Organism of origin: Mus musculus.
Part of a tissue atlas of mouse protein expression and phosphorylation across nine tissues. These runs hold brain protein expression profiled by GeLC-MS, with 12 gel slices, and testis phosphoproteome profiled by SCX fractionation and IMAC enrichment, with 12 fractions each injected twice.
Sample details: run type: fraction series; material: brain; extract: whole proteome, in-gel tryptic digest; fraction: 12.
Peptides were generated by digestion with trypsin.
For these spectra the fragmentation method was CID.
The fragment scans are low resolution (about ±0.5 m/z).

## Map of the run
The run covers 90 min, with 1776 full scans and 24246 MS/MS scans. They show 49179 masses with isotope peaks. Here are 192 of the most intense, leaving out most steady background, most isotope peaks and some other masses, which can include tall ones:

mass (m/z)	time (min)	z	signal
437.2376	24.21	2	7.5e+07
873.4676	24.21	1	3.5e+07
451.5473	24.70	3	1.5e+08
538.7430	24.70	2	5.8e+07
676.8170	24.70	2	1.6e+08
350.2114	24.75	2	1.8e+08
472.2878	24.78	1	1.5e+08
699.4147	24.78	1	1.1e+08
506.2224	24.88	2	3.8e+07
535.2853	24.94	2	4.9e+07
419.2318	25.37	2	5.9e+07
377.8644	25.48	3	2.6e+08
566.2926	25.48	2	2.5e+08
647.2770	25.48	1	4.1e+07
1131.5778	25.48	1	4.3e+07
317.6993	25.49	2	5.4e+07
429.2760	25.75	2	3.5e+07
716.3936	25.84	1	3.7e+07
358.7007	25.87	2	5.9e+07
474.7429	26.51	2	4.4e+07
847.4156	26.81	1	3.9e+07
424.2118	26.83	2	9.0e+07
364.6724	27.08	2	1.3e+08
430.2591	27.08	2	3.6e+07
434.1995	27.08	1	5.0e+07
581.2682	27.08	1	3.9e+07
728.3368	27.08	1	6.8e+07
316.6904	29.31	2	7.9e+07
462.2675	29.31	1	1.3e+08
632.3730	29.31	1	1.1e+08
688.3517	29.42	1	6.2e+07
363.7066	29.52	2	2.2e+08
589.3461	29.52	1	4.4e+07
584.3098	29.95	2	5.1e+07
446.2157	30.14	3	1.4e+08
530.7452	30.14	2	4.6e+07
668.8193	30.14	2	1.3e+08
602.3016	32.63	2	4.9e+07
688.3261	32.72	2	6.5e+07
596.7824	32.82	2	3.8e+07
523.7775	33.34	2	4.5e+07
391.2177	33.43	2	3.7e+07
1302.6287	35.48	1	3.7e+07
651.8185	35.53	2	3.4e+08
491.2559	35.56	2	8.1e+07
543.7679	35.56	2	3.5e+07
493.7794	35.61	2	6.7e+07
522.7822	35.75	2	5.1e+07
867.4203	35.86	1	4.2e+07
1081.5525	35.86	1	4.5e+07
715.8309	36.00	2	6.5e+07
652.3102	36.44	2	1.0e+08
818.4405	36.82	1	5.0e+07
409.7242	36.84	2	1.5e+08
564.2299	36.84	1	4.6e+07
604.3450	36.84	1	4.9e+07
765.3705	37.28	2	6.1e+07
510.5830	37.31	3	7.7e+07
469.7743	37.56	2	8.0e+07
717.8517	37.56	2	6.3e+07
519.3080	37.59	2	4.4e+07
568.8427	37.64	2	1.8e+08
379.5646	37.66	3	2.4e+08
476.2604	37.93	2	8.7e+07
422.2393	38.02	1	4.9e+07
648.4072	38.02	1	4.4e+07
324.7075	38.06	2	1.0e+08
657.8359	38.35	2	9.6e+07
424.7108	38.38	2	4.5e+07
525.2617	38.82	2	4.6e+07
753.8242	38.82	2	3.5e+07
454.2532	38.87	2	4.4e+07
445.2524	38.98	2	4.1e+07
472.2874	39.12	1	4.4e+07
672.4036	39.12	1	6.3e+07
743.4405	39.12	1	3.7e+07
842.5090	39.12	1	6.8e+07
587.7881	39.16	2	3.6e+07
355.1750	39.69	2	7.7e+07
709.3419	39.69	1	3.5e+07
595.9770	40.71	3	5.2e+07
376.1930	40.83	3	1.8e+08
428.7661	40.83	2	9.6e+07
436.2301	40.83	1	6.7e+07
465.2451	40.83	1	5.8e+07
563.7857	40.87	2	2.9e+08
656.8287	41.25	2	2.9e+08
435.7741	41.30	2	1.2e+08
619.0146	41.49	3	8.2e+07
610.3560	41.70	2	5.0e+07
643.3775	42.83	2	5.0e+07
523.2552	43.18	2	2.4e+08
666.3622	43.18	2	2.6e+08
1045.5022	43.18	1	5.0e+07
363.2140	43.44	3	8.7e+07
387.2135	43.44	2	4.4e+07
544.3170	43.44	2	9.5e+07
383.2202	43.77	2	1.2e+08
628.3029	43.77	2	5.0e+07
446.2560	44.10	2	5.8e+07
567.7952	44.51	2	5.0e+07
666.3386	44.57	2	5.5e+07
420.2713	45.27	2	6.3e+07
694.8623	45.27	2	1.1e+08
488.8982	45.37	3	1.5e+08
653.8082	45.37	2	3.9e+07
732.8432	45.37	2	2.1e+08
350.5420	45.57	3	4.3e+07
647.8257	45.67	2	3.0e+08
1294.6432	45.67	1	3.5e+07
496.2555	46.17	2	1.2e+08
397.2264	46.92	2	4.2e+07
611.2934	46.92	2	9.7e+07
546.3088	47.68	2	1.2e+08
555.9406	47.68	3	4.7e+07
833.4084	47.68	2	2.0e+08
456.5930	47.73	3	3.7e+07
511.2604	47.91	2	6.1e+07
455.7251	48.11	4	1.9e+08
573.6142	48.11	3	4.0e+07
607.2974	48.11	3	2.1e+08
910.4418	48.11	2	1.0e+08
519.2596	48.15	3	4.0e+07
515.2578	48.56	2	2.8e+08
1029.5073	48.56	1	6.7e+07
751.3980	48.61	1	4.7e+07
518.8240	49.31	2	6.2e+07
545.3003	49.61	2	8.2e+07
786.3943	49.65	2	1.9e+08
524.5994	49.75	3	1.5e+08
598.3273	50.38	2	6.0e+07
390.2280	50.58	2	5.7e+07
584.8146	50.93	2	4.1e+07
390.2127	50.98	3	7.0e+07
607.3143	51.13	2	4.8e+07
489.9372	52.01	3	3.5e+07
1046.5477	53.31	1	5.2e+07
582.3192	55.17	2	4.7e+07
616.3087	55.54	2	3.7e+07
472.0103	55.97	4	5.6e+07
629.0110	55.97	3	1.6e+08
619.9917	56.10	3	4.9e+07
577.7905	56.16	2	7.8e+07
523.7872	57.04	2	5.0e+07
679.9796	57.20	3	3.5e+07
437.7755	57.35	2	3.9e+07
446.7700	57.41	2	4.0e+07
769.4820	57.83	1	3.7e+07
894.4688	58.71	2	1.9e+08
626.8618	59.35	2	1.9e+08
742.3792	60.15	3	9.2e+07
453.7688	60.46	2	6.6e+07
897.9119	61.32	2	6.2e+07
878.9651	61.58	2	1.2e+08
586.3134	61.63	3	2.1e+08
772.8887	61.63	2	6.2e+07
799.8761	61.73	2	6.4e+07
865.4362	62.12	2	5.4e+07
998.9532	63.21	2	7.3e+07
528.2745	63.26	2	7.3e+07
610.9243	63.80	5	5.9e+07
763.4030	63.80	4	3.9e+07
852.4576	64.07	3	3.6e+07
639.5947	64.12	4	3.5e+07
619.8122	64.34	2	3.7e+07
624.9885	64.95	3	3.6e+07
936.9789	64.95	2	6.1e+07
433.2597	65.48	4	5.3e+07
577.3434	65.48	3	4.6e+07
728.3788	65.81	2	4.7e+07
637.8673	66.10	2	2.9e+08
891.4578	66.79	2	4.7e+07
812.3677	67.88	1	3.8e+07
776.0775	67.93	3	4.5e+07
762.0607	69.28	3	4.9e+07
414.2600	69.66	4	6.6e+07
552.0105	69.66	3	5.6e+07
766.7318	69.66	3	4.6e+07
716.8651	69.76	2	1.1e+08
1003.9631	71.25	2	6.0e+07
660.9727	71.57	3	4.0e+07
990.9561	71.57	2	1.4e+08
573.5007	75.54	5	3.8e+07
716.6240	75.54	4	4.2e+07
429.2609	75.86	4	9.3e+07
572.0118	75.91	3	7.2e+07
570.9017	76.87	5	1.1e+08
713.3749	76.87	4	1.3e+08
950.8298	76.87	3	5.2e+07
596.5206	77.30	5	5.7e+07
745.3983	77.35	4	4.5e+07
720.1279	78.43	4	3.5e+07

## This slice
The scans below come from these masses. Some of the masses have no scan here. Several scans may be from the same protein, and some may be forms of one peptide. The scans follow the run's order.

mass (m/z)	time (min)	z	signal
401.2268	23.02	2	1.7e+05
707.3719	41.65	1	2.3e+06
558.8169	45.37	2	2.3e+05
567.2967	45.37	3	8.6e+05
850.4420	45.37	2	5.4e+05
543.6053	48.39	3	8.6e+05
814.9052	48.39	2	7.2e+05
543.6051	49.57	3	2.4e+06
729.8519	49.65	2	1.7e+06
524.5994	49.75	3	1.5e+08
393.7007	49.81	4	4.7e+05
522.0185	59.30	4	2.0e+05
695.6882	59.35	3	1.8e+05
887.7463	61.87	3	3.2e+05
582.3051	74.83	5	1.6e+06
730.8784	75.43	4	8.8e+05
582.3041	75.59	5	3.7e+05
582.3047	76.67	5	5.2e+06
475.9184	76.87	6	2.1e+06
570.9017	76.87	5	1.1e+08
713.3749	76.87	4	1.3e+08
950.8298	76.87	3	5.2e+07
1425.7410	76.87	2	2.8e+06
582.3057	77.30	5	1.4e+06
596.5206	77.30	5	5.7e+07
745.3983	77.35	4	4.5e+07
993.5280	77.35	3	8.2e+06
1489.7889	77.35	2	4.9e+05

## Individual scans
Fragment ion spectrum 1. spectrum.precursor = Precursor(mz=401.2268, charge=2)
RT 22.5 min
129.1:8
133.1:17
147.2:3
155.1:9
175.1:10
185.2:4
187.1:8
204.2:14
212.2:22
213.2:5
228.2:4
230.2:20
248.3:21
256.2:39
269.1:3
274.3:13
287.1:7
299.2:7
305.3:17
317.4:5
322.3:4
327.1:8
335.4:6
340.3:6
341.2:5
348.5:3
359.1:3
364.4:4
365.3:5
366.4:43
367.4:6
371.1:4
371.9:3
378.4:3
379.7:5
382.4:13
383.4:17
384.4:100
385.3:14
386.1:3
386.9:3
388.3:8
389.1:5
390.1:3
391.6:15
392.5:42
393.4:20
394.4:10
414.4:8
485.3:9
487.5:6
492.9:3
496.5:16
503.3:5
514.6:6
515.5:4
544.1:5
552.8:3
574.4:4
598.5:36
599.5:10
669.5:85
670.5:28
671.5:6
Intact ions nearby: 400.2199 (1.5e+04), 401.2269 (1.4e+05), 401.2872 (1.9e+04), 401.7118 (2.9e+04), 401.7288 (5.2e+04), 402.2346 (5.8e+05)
Peak assignments: 133.1 y1 +N; 204.2 y2 +A; 317.4 y3 +L; 388.3 y4 +A; 503.3 y5 +D; 574.4 y6 +A; 228.2 b2 +KV; 414.4 b4 +AD; 485.3 b5 +A; 598.5 b6 +L; 669.5 b7 +A; 392.5 precursor-H2O 2+; 599.5 b6 isotope; 670.5 b7 isotope
Match: KVADALAN (0.99)

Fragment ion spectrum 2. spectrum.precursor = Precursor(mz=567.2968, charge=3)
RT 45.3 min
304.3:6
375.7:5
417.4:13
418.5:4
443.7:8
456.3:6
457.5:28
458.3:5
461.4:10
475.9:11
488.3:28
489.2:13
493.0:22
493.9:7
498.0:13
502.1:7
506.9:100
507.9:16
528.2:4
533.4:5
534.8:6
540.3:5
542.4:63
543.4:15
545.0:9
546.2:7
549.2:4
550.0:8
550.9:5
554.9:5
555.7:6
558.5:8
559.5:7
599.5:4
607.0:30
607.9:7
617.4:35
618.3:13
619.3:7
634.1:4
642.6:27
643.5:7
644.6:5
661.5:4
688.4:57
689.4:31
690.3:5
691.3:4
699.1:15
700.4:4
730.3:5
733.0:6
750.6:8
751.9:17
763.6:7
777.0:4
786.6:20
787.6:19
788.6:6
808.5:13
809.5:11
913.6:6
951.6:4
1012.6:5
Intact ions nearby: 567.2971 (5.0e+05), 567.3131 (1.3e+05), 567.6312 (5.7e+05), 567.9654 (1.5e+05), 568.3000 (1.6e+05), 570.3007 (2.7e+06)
Peak assignments: 304.3 y2 +ER; 417.4 y3 +L; 488.3 y4 +A; 617.4 y5 +E; 688.4 y6 +A; 475.9 y8 2+ +YV; 540.3 y9 2+ +E; 786.6 y15 2+; 750.6 b8; 375.7 b8 2+; 913.6 b9 +Y; 457.5 b9 2+; 1012.6 b10 +V; 506.9 b10 2+; 542.4 b11 2+ +A; 607.0 b12 2+ +E; 642.6 b13 2+ +A; 699.1 b14 2+ +L; 763.6 b15 2+ +E; 498.0 b10-H2O 2+; 418.5 y3 isotope; 618.3 y5 isotope; 689.4 y6 isotope
Match: KIGGHGAEYVAEALER (0.99)

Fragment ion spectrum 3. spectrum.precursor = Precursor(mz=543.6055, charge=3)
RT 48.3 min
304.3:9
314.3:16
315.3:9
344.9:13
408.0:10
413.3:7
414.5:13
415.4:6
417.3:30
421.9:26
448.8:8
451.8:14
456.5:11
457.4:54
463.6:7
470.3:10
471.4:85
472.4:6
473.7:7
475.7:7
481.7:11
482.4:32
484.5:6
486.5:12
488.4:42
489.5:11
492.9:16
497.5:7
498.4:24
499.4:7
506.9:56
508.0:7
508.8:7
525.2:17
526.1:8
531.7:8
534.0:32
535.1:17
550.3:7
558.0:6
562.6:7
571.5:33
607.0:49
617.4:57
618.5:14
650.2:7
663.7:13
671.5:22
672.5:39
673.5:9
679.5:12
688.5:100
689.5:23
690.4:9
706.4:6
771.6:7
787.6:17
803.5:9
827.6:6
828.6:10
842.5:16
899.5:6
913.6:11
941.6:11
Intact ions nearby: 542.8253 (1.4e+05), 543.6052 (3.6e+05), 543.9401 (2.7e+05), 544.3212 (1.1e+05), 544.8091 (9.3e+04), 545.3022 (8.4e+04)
Peak assignments: 304.3 y2 +ER; 417.3 y3 +L; 488.4 y4 +A; 617.4 y5 +E; 688.5 y6 +A; 344.9 y6 2+; 787.6 y7 +V; 550.3 b6; 679.5 b7 +E; 842.5 b8 +Y; 421.9 b8 2+; 941.6 b9 +V; 471.4 b9 2+; 506.9 b10 2+ +A; 571.5 b11 2+ +E; 607.0 b12 2+ +A; 663.7 b13 2+ +L; 562.6 b11-H2O 2+; 489.5 y4 isotope; 618.5 y5 isotope; 689.5 y6 isotope
Match: [Carbamidomethyl]-IGGHGAEYVAEALER (0.30) or IGGH[Carbamidomethyl]GAEYVAEALER (0.25) or IGGHGAE[Carbamidomethyl]YVAEALER (0.10)
Too few site-determining ions to place the modification firmly.

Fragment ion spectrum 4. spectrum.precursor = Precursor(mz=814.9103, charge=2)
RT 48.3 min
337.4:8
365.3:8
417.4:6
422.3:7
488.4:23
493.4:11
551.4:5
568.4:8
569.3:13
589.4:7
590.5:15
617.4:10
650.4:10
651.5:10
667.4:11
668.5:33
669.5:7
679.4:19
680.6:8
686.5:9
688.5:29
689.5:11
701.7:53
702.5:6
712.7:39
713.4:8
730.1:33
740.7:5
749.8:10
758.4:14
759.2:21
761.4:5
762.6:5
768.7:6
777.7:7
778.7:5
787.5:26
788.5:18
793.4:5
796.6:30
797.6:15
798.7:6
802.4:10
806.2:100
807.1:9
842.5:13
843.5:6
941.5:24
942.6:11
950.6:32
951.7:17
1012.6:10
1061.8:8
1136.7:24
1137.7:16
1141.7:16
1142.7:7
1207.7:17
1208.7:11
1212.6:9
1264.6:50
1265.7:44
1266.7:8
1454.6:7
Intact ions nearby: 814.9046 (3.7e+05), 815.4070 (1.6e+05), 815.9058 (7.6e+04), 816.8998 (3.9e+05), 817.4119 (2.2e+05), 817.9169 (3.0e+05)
Relative to scan 2, the neutral mass is about 71.06 Da lighter. Shared peaks include that scan's y3, y4, y5 and y6. Shifted by that mass: that scan's b8 to 679.4 (b7 here), b9 to 842.5 (b8 here), b10 to 941.5 (b9 here).
Peak assignments: 417.4 y3 +LER; 488.4 y4 +A; 617.4 y5 +E; 688.5 y6 +A; 787.5 y7 +V; 950.6 y8 +Y; 1136.7 y9 +E[Carbamidomethyl]; 1207.7 y10 +A; 1264.6 y11 +G; 701.7 y12 2+ +H; 730.1 y13 2+ +G; 758.4 y14 2+ +G; 365.3 b4; 422.3 b5 +G; 493.4 b6 +A; 679.4 b7 +E[Carbamidomethyl]; 842.5 b8 +Y; 941.5 b9 +V; 1012.6 b10 +A; 1141.7 b11 +E; 1212.6 b12 +A; 1454.6 b14 +LE; 337.4 a4; 806.2 precursor-H2O 2+; 680.6 b7 isotope; 689.5 y6 isotope; 843.5 b8 isotope; 942.6 b9 isotope; 951.7 y8 isotope; 1137.7 y9 isotope; 1142.7 b11 isotope; 1208.7 y10 isotope; 1265.7 y11 isotope
Match: IGGHGAE[Carbamidomethyl]YVAEALER (0.90)

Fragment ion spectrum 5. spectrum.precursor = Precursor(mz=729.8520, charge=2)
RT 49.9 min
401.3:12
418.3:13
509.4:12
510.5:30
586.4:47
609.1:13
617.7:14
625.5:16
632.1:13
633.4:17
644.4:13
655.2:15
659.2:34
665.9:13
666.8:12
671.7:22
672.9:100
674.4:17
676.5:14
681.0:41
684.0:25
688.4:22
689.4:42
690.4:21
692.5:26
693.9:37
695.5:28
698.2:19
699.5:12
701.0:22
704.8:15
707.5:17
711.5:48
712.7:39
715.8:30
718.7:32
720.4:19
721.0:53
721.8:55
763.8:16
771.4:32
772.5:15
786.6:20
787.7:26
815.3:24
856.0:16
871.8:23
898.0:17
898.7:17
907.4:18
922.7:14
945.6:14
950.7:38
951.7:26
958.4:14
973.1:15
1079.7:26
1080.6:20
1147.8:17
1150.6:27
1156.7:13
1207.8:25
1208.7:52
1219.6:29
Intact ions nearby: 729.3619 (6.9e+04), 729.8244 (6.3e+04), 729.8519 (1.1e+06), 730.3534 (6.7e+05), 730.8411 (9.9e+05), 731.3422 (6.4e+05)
Compared with scan 4, the neutral mass is about 170.12 Da lighter. Recurring here: that scan's y5, y6, y7 and y8. Shifted by that mass, divided by the ion's charge: that scan's b7 to 509.4 (b6 here), b9 to 771.4 (b8 here), y14 2+ to 672.9 (y12 2+ here).
Peak assignments: 617.7 y5; 688.4 y6 +A; 787.7 y7 +V; 950.7 y8 +Y; 1079.7 y9 +E; 1150.6 y10 +A; 1207.8 y11 +G; 672.9 y12 2+ +H; 509.4 b6; 771.4 b8 +YV; 721.0 precursor-H2O 2+; 721.8 precursor-NH3 2+; 772.5 b8 isotope; 951.7 y8 isotope; 1080.6 y9 isotope
Match: GGHGAEYVAEALER (0.99)

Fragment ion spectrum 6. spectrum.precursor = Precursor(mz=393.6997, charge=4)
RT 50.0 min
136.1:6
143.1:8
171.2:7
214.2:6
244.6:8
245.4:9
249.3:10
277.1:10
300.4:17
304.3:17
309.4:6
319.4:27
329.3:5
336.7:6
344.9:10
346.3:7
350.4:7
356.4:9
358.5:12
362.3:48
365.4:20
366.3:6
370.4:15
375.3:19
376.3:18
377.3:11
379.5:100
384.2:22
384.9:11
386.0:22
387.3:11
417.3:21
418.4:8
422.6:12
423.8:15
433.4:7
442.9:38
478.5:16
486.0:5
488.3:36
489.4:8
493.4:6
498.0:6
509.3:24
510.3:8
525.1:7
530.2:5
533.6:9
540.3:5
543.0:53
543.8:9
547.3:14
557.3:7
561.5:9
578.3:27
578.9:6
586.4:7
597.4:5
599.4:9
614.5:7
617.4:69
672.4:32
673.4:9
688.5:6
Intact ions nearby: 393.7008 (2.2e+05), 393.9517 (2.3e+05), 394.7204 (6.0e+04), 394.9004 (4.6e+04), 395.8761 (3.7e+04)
Against scan 4, this peptide measures about 57.04 Da lighter. Shared peaks include scan 4's b4, b6, y3, y4, y5 and y6.
Peak assignments: 304.3 y2 +ER; 417.3 y3 +L; 488.3 y4 +A; 617.4 y5 +E; 309.4 y5 2+; 688.5 y6 +A; 344.9 y6 2+; 540.3 y9 2+ +EYV; 171.2 b2 +IG; 365.4 b4 +GH; 493.4 b6 +GA; 442.9 b9 2+ +EYV; 478.5 b10 2+ +A; 543.0 b11 2+ +E; 578.3 b12 2+ +A; 599.4 y5-H2O; 136.1 imm(Y); 366.3 b4 isotope; 418.4 y3 isotope; 489.4 y4 isotope
Match: IGGHGAEYVAEALER (0.99)

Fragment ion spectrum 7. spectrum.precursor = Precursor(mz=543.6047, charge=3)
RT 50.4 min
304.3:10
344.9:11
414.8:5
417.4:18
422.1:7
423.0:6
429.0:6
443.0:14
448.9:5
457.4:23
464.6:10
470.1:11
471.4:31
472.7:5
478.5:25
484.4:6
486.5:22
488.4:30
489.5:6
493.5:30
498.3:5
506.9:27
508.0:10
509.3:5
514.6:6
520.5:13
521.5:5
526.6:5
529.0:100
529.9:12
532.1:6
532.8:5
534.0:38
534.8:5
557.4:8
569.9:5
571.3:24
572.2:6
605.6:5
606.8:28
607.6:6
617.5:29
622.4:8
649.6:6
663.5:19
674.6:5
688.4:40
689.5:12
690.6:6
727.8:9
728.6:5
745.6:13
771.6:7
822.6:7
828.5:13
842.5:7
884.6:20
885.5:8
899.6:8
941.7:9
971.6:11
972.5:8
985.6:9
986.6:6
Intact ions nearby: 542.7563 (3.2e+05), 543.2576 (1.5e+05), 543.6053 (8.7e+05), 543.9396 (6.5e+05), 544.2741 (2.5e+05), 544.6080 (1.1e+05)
Peak assignments: 304.3 y2 +ER; 417.4 y3 +L; 488.4 y4 +A; 617.5 y5 +E; 688.4 y6 +A; 344.9 y6 2+; 842.5 b8; 941.7 b9 +V; 471.4 b9 2+; 506.9 b10 2+ +A; 571.3 b11 2+ +E; 606.8 b12 2+ +A; 663.5 b13 2+ +L; 489.5 y4 isotope; 689.5 y6 isotope
Match: [Carbamidomethyl]-IGGHGAEYVAEALER (0.30) or IGGHGAE[Carbamidomethyl]YVAEALER (0.20) or IGGH[Carbamidomethyl]GAEYVAEALER (0.15)
Too few site-determining ions to place the modification firmly.

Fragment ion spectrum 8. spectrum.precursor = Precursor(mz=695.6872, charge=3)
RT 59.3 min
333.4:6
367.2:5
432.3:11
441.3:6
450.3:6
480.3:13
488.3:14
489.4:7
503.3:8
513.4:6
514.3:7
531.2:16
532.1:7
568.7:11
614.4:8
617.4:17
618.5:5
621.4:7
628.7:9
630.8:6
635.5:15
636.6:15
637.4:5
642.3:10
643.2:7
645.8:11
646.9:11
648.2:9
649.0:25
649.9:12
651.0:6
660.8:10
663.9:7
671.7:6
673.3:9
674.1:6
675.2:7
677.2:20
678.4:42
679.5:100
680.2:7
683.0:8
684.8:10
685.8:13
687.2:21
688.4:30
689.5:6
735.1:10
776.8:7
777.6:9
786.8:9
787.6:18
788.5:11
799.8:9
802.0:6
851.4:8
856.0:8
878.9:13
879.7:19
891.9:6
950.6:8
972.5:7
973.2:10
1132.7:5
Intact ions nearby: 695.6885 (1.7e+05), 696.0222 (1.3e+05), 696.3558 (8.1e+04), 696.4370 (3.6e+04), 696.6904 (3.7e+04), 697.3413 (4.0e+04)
Compared with scan 2, this peptide measures about 385.17 Da heavier. Shared peaks include scan 2's y4, y5, y6 and y15 2+. Shifted by that mass, divided by the ion's charge: scan 2's b8 2+ to 568.7 (b12 2+ here), b11 2+ to 735.1 (b15 2+ here), b12 2+ to 799.8 (b16 2+ here).
Peak assignments: 488.3 y4; 617.4 y5 +E; 688.4 y6 +A; 787.6 y7 +V; 950.6 y8 +Y; 673.3 y12 2+; 786.8 y15 2+ +IGG; 878.9 y17 2+ +GK; 514.3 b5; 568.7 b12 2+; 735.1 b15 2+ +YVA; 799.8 b16 2+ +E; 777.6 y15-H2O 2+; 618.5 y5 isotope; 689.5 y6 isotope; 788.5 y7 isotope
Match: AAWGKIGGHGAEYVAEALER (0.99)

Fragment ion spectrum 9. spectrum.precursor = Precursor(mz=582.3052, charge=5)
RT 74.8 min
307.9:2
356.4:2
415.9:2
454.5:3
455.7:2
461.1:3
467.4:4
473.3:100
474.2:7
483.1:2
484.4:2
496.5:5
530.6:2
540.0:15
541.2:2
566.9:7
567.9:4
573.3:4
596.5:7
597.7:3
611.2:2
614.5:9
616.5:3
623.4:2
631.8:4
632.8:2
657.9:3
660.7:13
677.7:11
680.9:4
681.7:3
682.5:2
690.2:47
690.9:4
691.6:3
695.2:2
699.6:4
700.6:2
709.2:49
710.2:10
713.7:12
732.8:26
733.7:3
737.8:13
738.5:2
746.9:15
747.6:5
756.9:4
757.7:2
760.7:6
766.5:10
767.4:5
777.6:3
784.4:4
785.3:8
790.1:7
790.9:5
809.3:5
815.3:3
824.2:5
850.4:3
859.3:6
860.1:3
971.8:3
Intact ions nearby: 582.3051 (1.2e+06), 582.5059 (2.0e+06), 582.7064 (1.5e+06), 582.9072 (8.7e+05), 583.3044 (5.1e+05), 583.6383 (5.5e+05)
Peak assignments: 540.0 y10 2+; 660.7 y13 2+ +GAL; 709.2 y14 2+ +P; 473.3 y14 3+; 785.3 y23 3+; 784.4 b9; 690.2 b14 2+; 766.5 b9-H2O; 737.8 b15-H2O 2+ or b15-NH3 2+; 767.4 b9-H2O isotope
Match: IADALASAAGH[Carbamidomethyl]LDDLPGALSALSDLHAHK (0.15) or IADALASAAGHLD[Carbamidomethyl]DLPGALSALSDLHAHK (0.10) or IADALASAAGHLDD[Carbamidomethyl]LPGALSALSDLHAHK (0.10)
Too few site-determining ions to place the modification firmly.

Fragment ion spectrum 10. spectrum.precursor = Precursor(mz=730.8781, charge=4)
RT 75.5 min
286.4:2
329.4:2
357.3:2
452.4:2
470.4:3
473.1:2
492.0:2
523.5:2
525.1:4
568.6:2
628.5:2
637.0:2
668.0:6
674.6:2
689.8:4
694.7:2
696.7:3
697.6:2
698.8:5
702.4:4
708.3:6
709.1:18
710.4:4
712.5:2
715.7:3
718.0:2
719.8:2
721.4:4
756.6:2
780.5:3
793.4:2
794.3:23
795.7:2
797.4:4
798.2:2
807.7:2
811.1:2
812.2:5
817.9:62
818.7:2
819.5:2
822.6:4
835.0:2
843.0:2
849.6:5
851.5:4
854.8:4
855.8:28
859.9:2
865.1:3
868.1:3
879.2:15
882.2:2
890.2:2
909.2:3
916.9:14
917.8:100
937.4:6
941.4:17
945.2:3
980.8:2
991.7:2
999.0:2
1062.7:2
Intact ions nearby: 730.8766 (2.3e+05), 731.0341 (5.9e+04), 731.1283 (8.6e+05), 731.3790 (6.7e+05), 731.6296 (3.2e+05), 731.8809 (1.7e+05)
Peak assignments: 709.1 y14 2+; 851.5 y16 2+ +D[Carbamidomethyl]L; 909.2 y17 2+ +D; 1062.7 y20 2+ +GHL; 794.3 y23 3+ +NAA; 817.9 y24 3+ +A; 855.8 y25 3+ +L; 879.2 y26 3+ +A; 917.8 y27 3+ +D; 941.4 y28 3+ +A; 470.4 b5; 797.4 b9; 702.4 y6-H2O; 798.2 b9 isotope
Match: VADALANAAGHLDD[Carbamidomethyl]LPGALSALSDLHAHK (0.30) or VADALANAAGH[Carbamidomethyl]LDDLPGALSALSDLHAHK (0.10) or VADALANAAGHLD[Carbamidomethyl]DLPGALSALSDLHAHK (0.10) or VADALANAAGHLDDLPGALSALSD[Carbamidomethyl]LHAHK (0.05)
Too few site-determining ions to place the modification firmly.

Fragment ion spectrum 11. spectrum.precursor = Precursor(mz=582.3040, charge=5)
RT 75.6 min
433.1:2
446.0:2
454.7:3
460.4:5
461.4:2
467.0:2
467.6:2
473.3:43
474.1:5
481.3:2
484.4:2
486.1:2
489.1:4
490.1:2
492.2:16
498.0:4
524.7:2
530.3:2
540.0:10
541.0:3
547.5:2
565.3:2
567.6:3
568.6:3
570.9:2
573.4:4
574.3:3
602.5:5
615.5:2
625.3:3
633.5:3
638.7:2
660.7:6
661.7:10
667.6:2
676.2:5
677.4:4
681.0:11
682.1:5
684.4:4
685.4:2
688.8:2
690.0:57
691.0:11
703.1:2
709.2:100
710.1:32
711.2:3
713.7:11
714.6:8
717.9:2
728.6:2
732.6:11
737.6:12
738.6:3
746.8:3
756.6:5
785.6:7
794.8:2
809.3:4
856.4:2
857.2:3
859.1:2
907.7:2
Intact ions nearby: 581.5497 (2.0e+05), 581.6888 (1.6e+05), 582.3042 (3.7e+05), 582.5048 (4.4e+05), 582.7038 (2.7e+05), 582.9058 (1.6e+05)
Peak assignments: none made
Match: no peptide assigned

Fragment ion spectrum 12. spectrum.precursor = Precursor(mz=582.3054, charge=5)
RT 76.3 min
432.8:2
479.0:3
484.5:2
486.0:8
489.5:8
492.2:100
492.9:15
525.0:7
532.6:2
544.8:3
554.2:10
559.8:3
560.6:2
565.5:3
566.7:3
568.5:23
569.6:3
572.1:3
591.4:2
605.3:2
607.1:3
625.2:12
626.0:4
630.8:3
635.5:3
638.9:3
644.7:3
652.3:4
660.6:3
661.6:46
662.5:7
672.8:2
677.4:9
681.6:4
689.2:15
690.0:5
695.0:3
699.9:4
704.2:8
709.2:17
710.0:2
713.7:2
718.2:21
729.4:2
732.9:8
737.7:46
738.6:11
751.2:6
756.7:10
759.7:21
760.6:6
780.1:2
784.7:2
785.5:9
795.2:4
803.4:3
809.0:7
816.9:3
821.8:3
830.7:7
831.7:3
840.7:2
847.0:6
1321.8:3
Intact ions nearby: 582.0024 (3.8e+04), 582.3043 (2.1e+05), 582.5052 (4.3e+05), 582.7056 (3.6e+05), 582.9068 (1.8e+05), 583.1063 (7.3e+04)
Peak assignments: 492.2 y4; 605.3 y5 +L; 568.5 y10 2+; 689.2 y13 2+ +GAL; 737.7 y14 2+ +P; 484.5 b5; 1321.8 b14; 661.6 b14 2+; 718.2 b15 2+ +L; 489.5 y8 2+ or b11 2+; 625.2 y11 2+ or b7-NH3; 709.2 b15-H2O 2+ or y20 3+
Match: IADALASAAGHLDDLPGALSALSD[Carbamidomethyl]LHAHK (0.25) or IADALASAAGHLDDLPGALSALSDLH[Carbamidomethyl]AHK (0.20) or IADALASAAGHLDDLPGALSALSDLHAH[Carbamidomethyl]K (0.20)
Too few site-determining ions to place the modification firmly.

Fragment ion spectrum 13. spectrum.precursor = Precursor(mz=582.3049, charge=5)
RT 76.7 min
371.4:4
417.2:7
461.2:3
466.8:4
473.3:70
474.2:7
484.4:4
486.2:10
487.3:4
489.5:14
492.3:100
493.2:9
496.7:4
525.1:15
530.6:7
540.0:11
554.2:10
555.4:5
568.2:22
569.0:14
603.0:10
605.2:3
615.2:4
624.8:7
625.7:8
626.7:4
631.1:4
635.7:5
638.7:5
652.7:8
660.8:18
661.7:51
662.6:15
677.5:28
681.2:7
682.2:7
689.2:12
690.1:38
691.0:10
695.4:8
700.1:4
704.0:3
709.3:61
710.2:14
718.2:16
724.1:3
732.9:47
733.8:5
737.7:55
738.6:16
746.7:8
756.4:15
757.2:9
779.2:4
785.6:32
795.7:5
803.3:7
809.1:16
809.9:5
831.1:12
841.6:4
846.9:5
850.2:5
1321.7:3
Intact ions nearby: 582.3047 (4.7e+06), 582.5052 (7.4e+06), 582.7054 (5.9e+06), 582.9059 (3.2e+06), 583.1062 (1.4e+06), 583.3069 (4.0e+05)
Peak assignments: none made
Match: no reliable match

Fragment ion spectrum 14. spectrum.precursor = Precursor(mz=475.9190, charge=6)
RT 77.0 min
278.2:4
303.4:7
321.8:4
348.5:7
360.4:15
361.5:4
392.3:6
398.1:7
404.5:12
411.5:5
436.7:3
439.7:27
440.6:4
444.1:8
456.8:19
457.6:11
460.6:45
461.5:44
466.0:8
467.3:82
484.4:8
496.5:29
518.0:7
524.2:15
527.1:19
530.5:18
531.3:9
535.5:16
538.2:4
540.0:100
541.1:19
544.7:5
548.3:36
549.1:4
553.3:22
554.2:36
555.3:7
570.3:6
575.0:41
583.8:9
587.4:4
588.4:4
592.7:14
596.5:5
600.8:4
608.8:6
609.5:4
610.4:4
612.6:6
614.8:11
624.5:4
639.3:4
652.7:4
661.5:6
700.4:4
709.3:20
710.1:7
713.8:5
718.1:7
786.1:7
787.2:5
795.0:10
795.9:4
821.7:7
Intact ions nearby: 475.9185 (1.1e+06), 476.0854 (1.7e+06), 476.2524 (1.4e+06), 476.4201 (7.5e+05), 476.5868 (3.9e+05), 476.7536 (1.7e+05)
Peak assignments: 404.5 y7 2+; 496.5 y9 2+ +AL; 540.0 y10 2+ +S; 484.4 b5; 795.0 b17 2+
Match: IADALASAAGHLDDLPGALSALSDLHAHK (0.99)

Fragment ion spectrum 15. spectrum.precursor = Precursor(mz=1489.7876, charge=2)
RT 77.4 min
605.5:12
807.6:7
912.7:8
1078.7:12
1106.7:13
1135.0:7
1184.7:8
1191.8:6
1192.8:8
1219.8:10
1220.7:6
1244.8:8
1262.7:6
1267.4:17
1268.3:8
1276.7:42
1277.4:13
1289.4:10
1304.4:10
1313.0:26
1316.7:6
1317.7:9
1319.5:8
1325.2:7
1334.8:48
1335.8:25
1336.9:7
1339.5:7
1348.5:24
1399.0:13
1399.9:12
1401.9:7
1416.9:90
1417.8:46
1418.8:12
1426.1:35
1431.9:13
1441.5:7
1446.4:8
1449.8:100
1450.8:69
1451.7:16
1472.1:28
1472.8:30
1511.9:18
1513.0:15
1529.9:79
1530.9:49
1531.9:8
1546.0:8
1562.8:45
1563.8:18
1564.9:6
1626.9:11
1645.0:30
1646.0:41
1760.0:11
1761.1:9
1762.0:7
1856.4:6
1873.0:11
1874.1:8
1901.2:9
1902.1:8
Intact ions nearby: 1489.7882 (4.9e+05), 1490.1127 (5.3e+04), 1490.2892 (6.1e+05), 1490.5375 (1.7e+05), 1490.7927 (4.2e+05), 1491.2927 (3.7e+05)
Peak assignments: 605.5 y5; 807.6 y7 +SD; 1262.7 y12; 1529.9 y15 +LPG; 1645.0 y16 +D; 1760.0 y17 +D; 1873.0 y18 +L; 1426.1 y29 2+; 912.7 b10; 1106.7 b12 +GH; 1219.8 b13 +L; 1334.8 b14 +D; 1449.8 b15 +D; 1562.8 b16 +L; 1901.2 b20; 1348.5 b28 2+; 1244.8 y12-H2O; 1511.9 y15-H2O; 1626.9 y16-H2O; 1267.4 y26-H2O 2+; 1316.7 b14-H2O; 1317.7 b14-NH3; 1431.9 b15-H2O; 1078.7 y10 or a12; 1416.9 y14 or b29 2+; 1220.7 b13 isotope; 1335.8 b14 isotope; 1450.8 b15 isotope; 1513.0 y15-H2O isotope; 1530.9 y15 isotope; 1563.8 b16 isotope; 1761.1 y17 isotope; 1874.1 y18 isotope; 1902.1 b20 isotope
Match: KIADALASAAGHLDDLPGALSALSDLHAHK (0.99)

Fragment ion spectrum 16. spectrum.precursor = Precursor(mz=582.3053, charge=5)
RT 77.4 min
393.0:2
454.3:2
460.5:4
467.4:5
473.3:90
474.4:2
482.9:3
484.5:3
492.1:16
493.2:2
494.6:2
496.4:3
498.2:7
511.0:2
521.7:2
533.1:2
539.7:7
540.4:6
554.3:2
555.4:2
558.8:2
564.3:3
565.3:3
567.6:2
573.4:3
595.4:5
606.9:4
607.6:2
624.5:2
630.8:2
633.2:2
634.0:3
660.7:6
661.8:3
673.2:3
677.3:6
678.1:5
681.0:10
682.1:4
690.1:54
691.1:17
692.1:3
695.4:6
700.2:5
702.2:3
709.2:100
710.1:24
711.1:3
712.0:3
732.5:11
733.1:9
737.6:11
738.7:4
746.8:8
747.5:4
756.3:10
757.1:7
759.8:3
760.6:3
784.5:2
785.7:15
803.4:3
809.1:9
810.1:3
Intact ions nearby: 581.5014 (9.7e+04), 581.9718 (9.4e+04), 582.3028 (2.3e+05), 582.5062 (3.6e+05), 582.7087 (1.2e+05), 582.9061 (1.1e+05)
Peak assignments: 492.1 y4; 709.2 y14 2+; 473.3 y14 3+; 732.5 y21 3+; 809.1 y24 3+ +ASA; 555.4 b6; 784.5 b9 +SAA; 690.1 b14 2+; 746.8 b15 2+ +L; 681.0 b14-H2O 2+; 737.6 b15-H2O 2+; 493.2 y4 isotope
Match: IADALASAAGH[Carbamidomethyl]LDDLPGALSALSDLHAHK (0.15) or IADALASAAGHLDD[Carbamidomethyl]LPGALSALSDLHAHK (0.10) or IADALASAAGHLD[Carbamidomethyl]DLPGALSALSDLHAHK (0.10)
Too few site-determining ions to place the modification firmly.

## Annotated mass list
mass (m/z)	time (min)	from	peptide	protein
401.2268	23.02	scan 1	KVADALAN	a variant or close relative of Hba
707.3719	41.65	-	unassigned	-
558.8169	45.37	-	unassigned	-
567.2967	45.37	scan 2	KIGGHGAEYVAEALER	a variant or close relative of Hba
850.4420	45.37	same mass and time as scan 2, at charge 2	KIGGHGAEYVAEALER	a variant or close relative of Hba
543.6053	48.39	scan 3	[Carbamidomethyl]-IGGHGAEYVAEALER (only a guess)	a variant or close relative of Hba, if the peptide is right
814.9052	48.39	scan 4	IGGHGAE[Carbamidomethyl]YVAEALER	a variant or close relative of Hba
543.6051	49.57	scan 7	[Carbamidomethyl]-IGGHGAEYVAEALER (only a guess)	a variant or close relative of Hba, if the peptide is right
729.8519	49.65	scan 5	GGHGAEYVAEALER	a variant or close relative of Hba
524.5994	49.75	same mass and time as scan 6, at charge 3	IGGHGAEYVAEALER	a variant or close relative of Hba
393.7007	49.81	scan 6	IGGHGAEYVAEALER	a variant or close relative of Hba
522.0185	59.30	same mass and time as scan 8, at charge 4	AAWGKIGGHGAEYVAEALER	a variant or close relative of Hba
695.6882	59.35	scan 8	AAWGKIGGHGAEYVAEALER	a variant or close relative of Hba
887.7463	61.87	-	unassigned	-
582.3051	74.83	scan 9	IADALASAAGH[Carbamidomethyl]LDDLPGALSALSDLHAHK (only a guess)	a variant or close relative of Hba, if the peptide is right
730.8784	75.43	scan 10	VADALANAAGHLDD[Carbamidomethyl]LPGALSALSDLHAHK (only a guess)	a variant or close relative of Hba, if the peptide is right
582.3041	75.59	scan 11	unassigned	-
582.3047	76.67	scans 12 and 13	IADALASAAGHLDDLPGALSALSD[Carbamidomethyl]LHAHK (only a guess)	a variant or close relative of Hba, if the peptide is right
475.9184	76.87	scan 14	IADALASAAGHLDDLPGALSALSDLHAHK	a variant or close relative of Hba
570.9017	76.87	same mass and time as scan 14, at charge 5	IADALASAAGHLDDLPGALSALSDLHAHK	a variant or close relative of Hba
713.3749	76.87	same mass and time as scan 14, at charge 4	IADALASAAGHLDDLPGALSALSDLHAHK	a variant or close relative of Hba
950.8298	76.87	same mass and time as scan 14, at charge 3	IADALASAAGHLDDLPGALSALSDLHAHK	a variant or close relative of Hba
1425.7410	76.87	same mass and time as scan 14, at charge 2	IADALASAAGHLDDLPGALSALSDLHAHK	a variant or close relative of Hba
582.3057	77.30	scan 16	IADALASAAGH[Carbamidomethyl]LDDLPGALSALSDLHAHK (only a guess)	a variant or close relative of Hba, if the peptide is right
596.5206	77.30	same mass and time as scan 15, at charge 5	KIADALASAAGHLDDLPGALSALSDLHAHK	a variant or close relative of Hba
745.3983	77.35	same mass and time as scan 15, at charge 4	KIADALASAAGHLDDLPGALSALSDLHAHK	a variant or close relative of Hba
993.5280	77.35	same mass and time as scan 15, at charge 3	KIADALASAAGHLDDLPGALSALSDLHAHK	a variant or close relative of Hba
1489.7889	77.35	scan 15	KIADALASAAGHLDDLPGALSALSDLHAHK	a variant or close relative of Hba

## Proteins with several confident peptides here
- Scans 1, 2, 4, 5, 6, 8, 14 and 15: 7 peptides of Hemoglobin subunit alpha (Hba, P01942) or of its close relatives. Scans 3, 7, 9, 10, 12 and 16 may belong here too.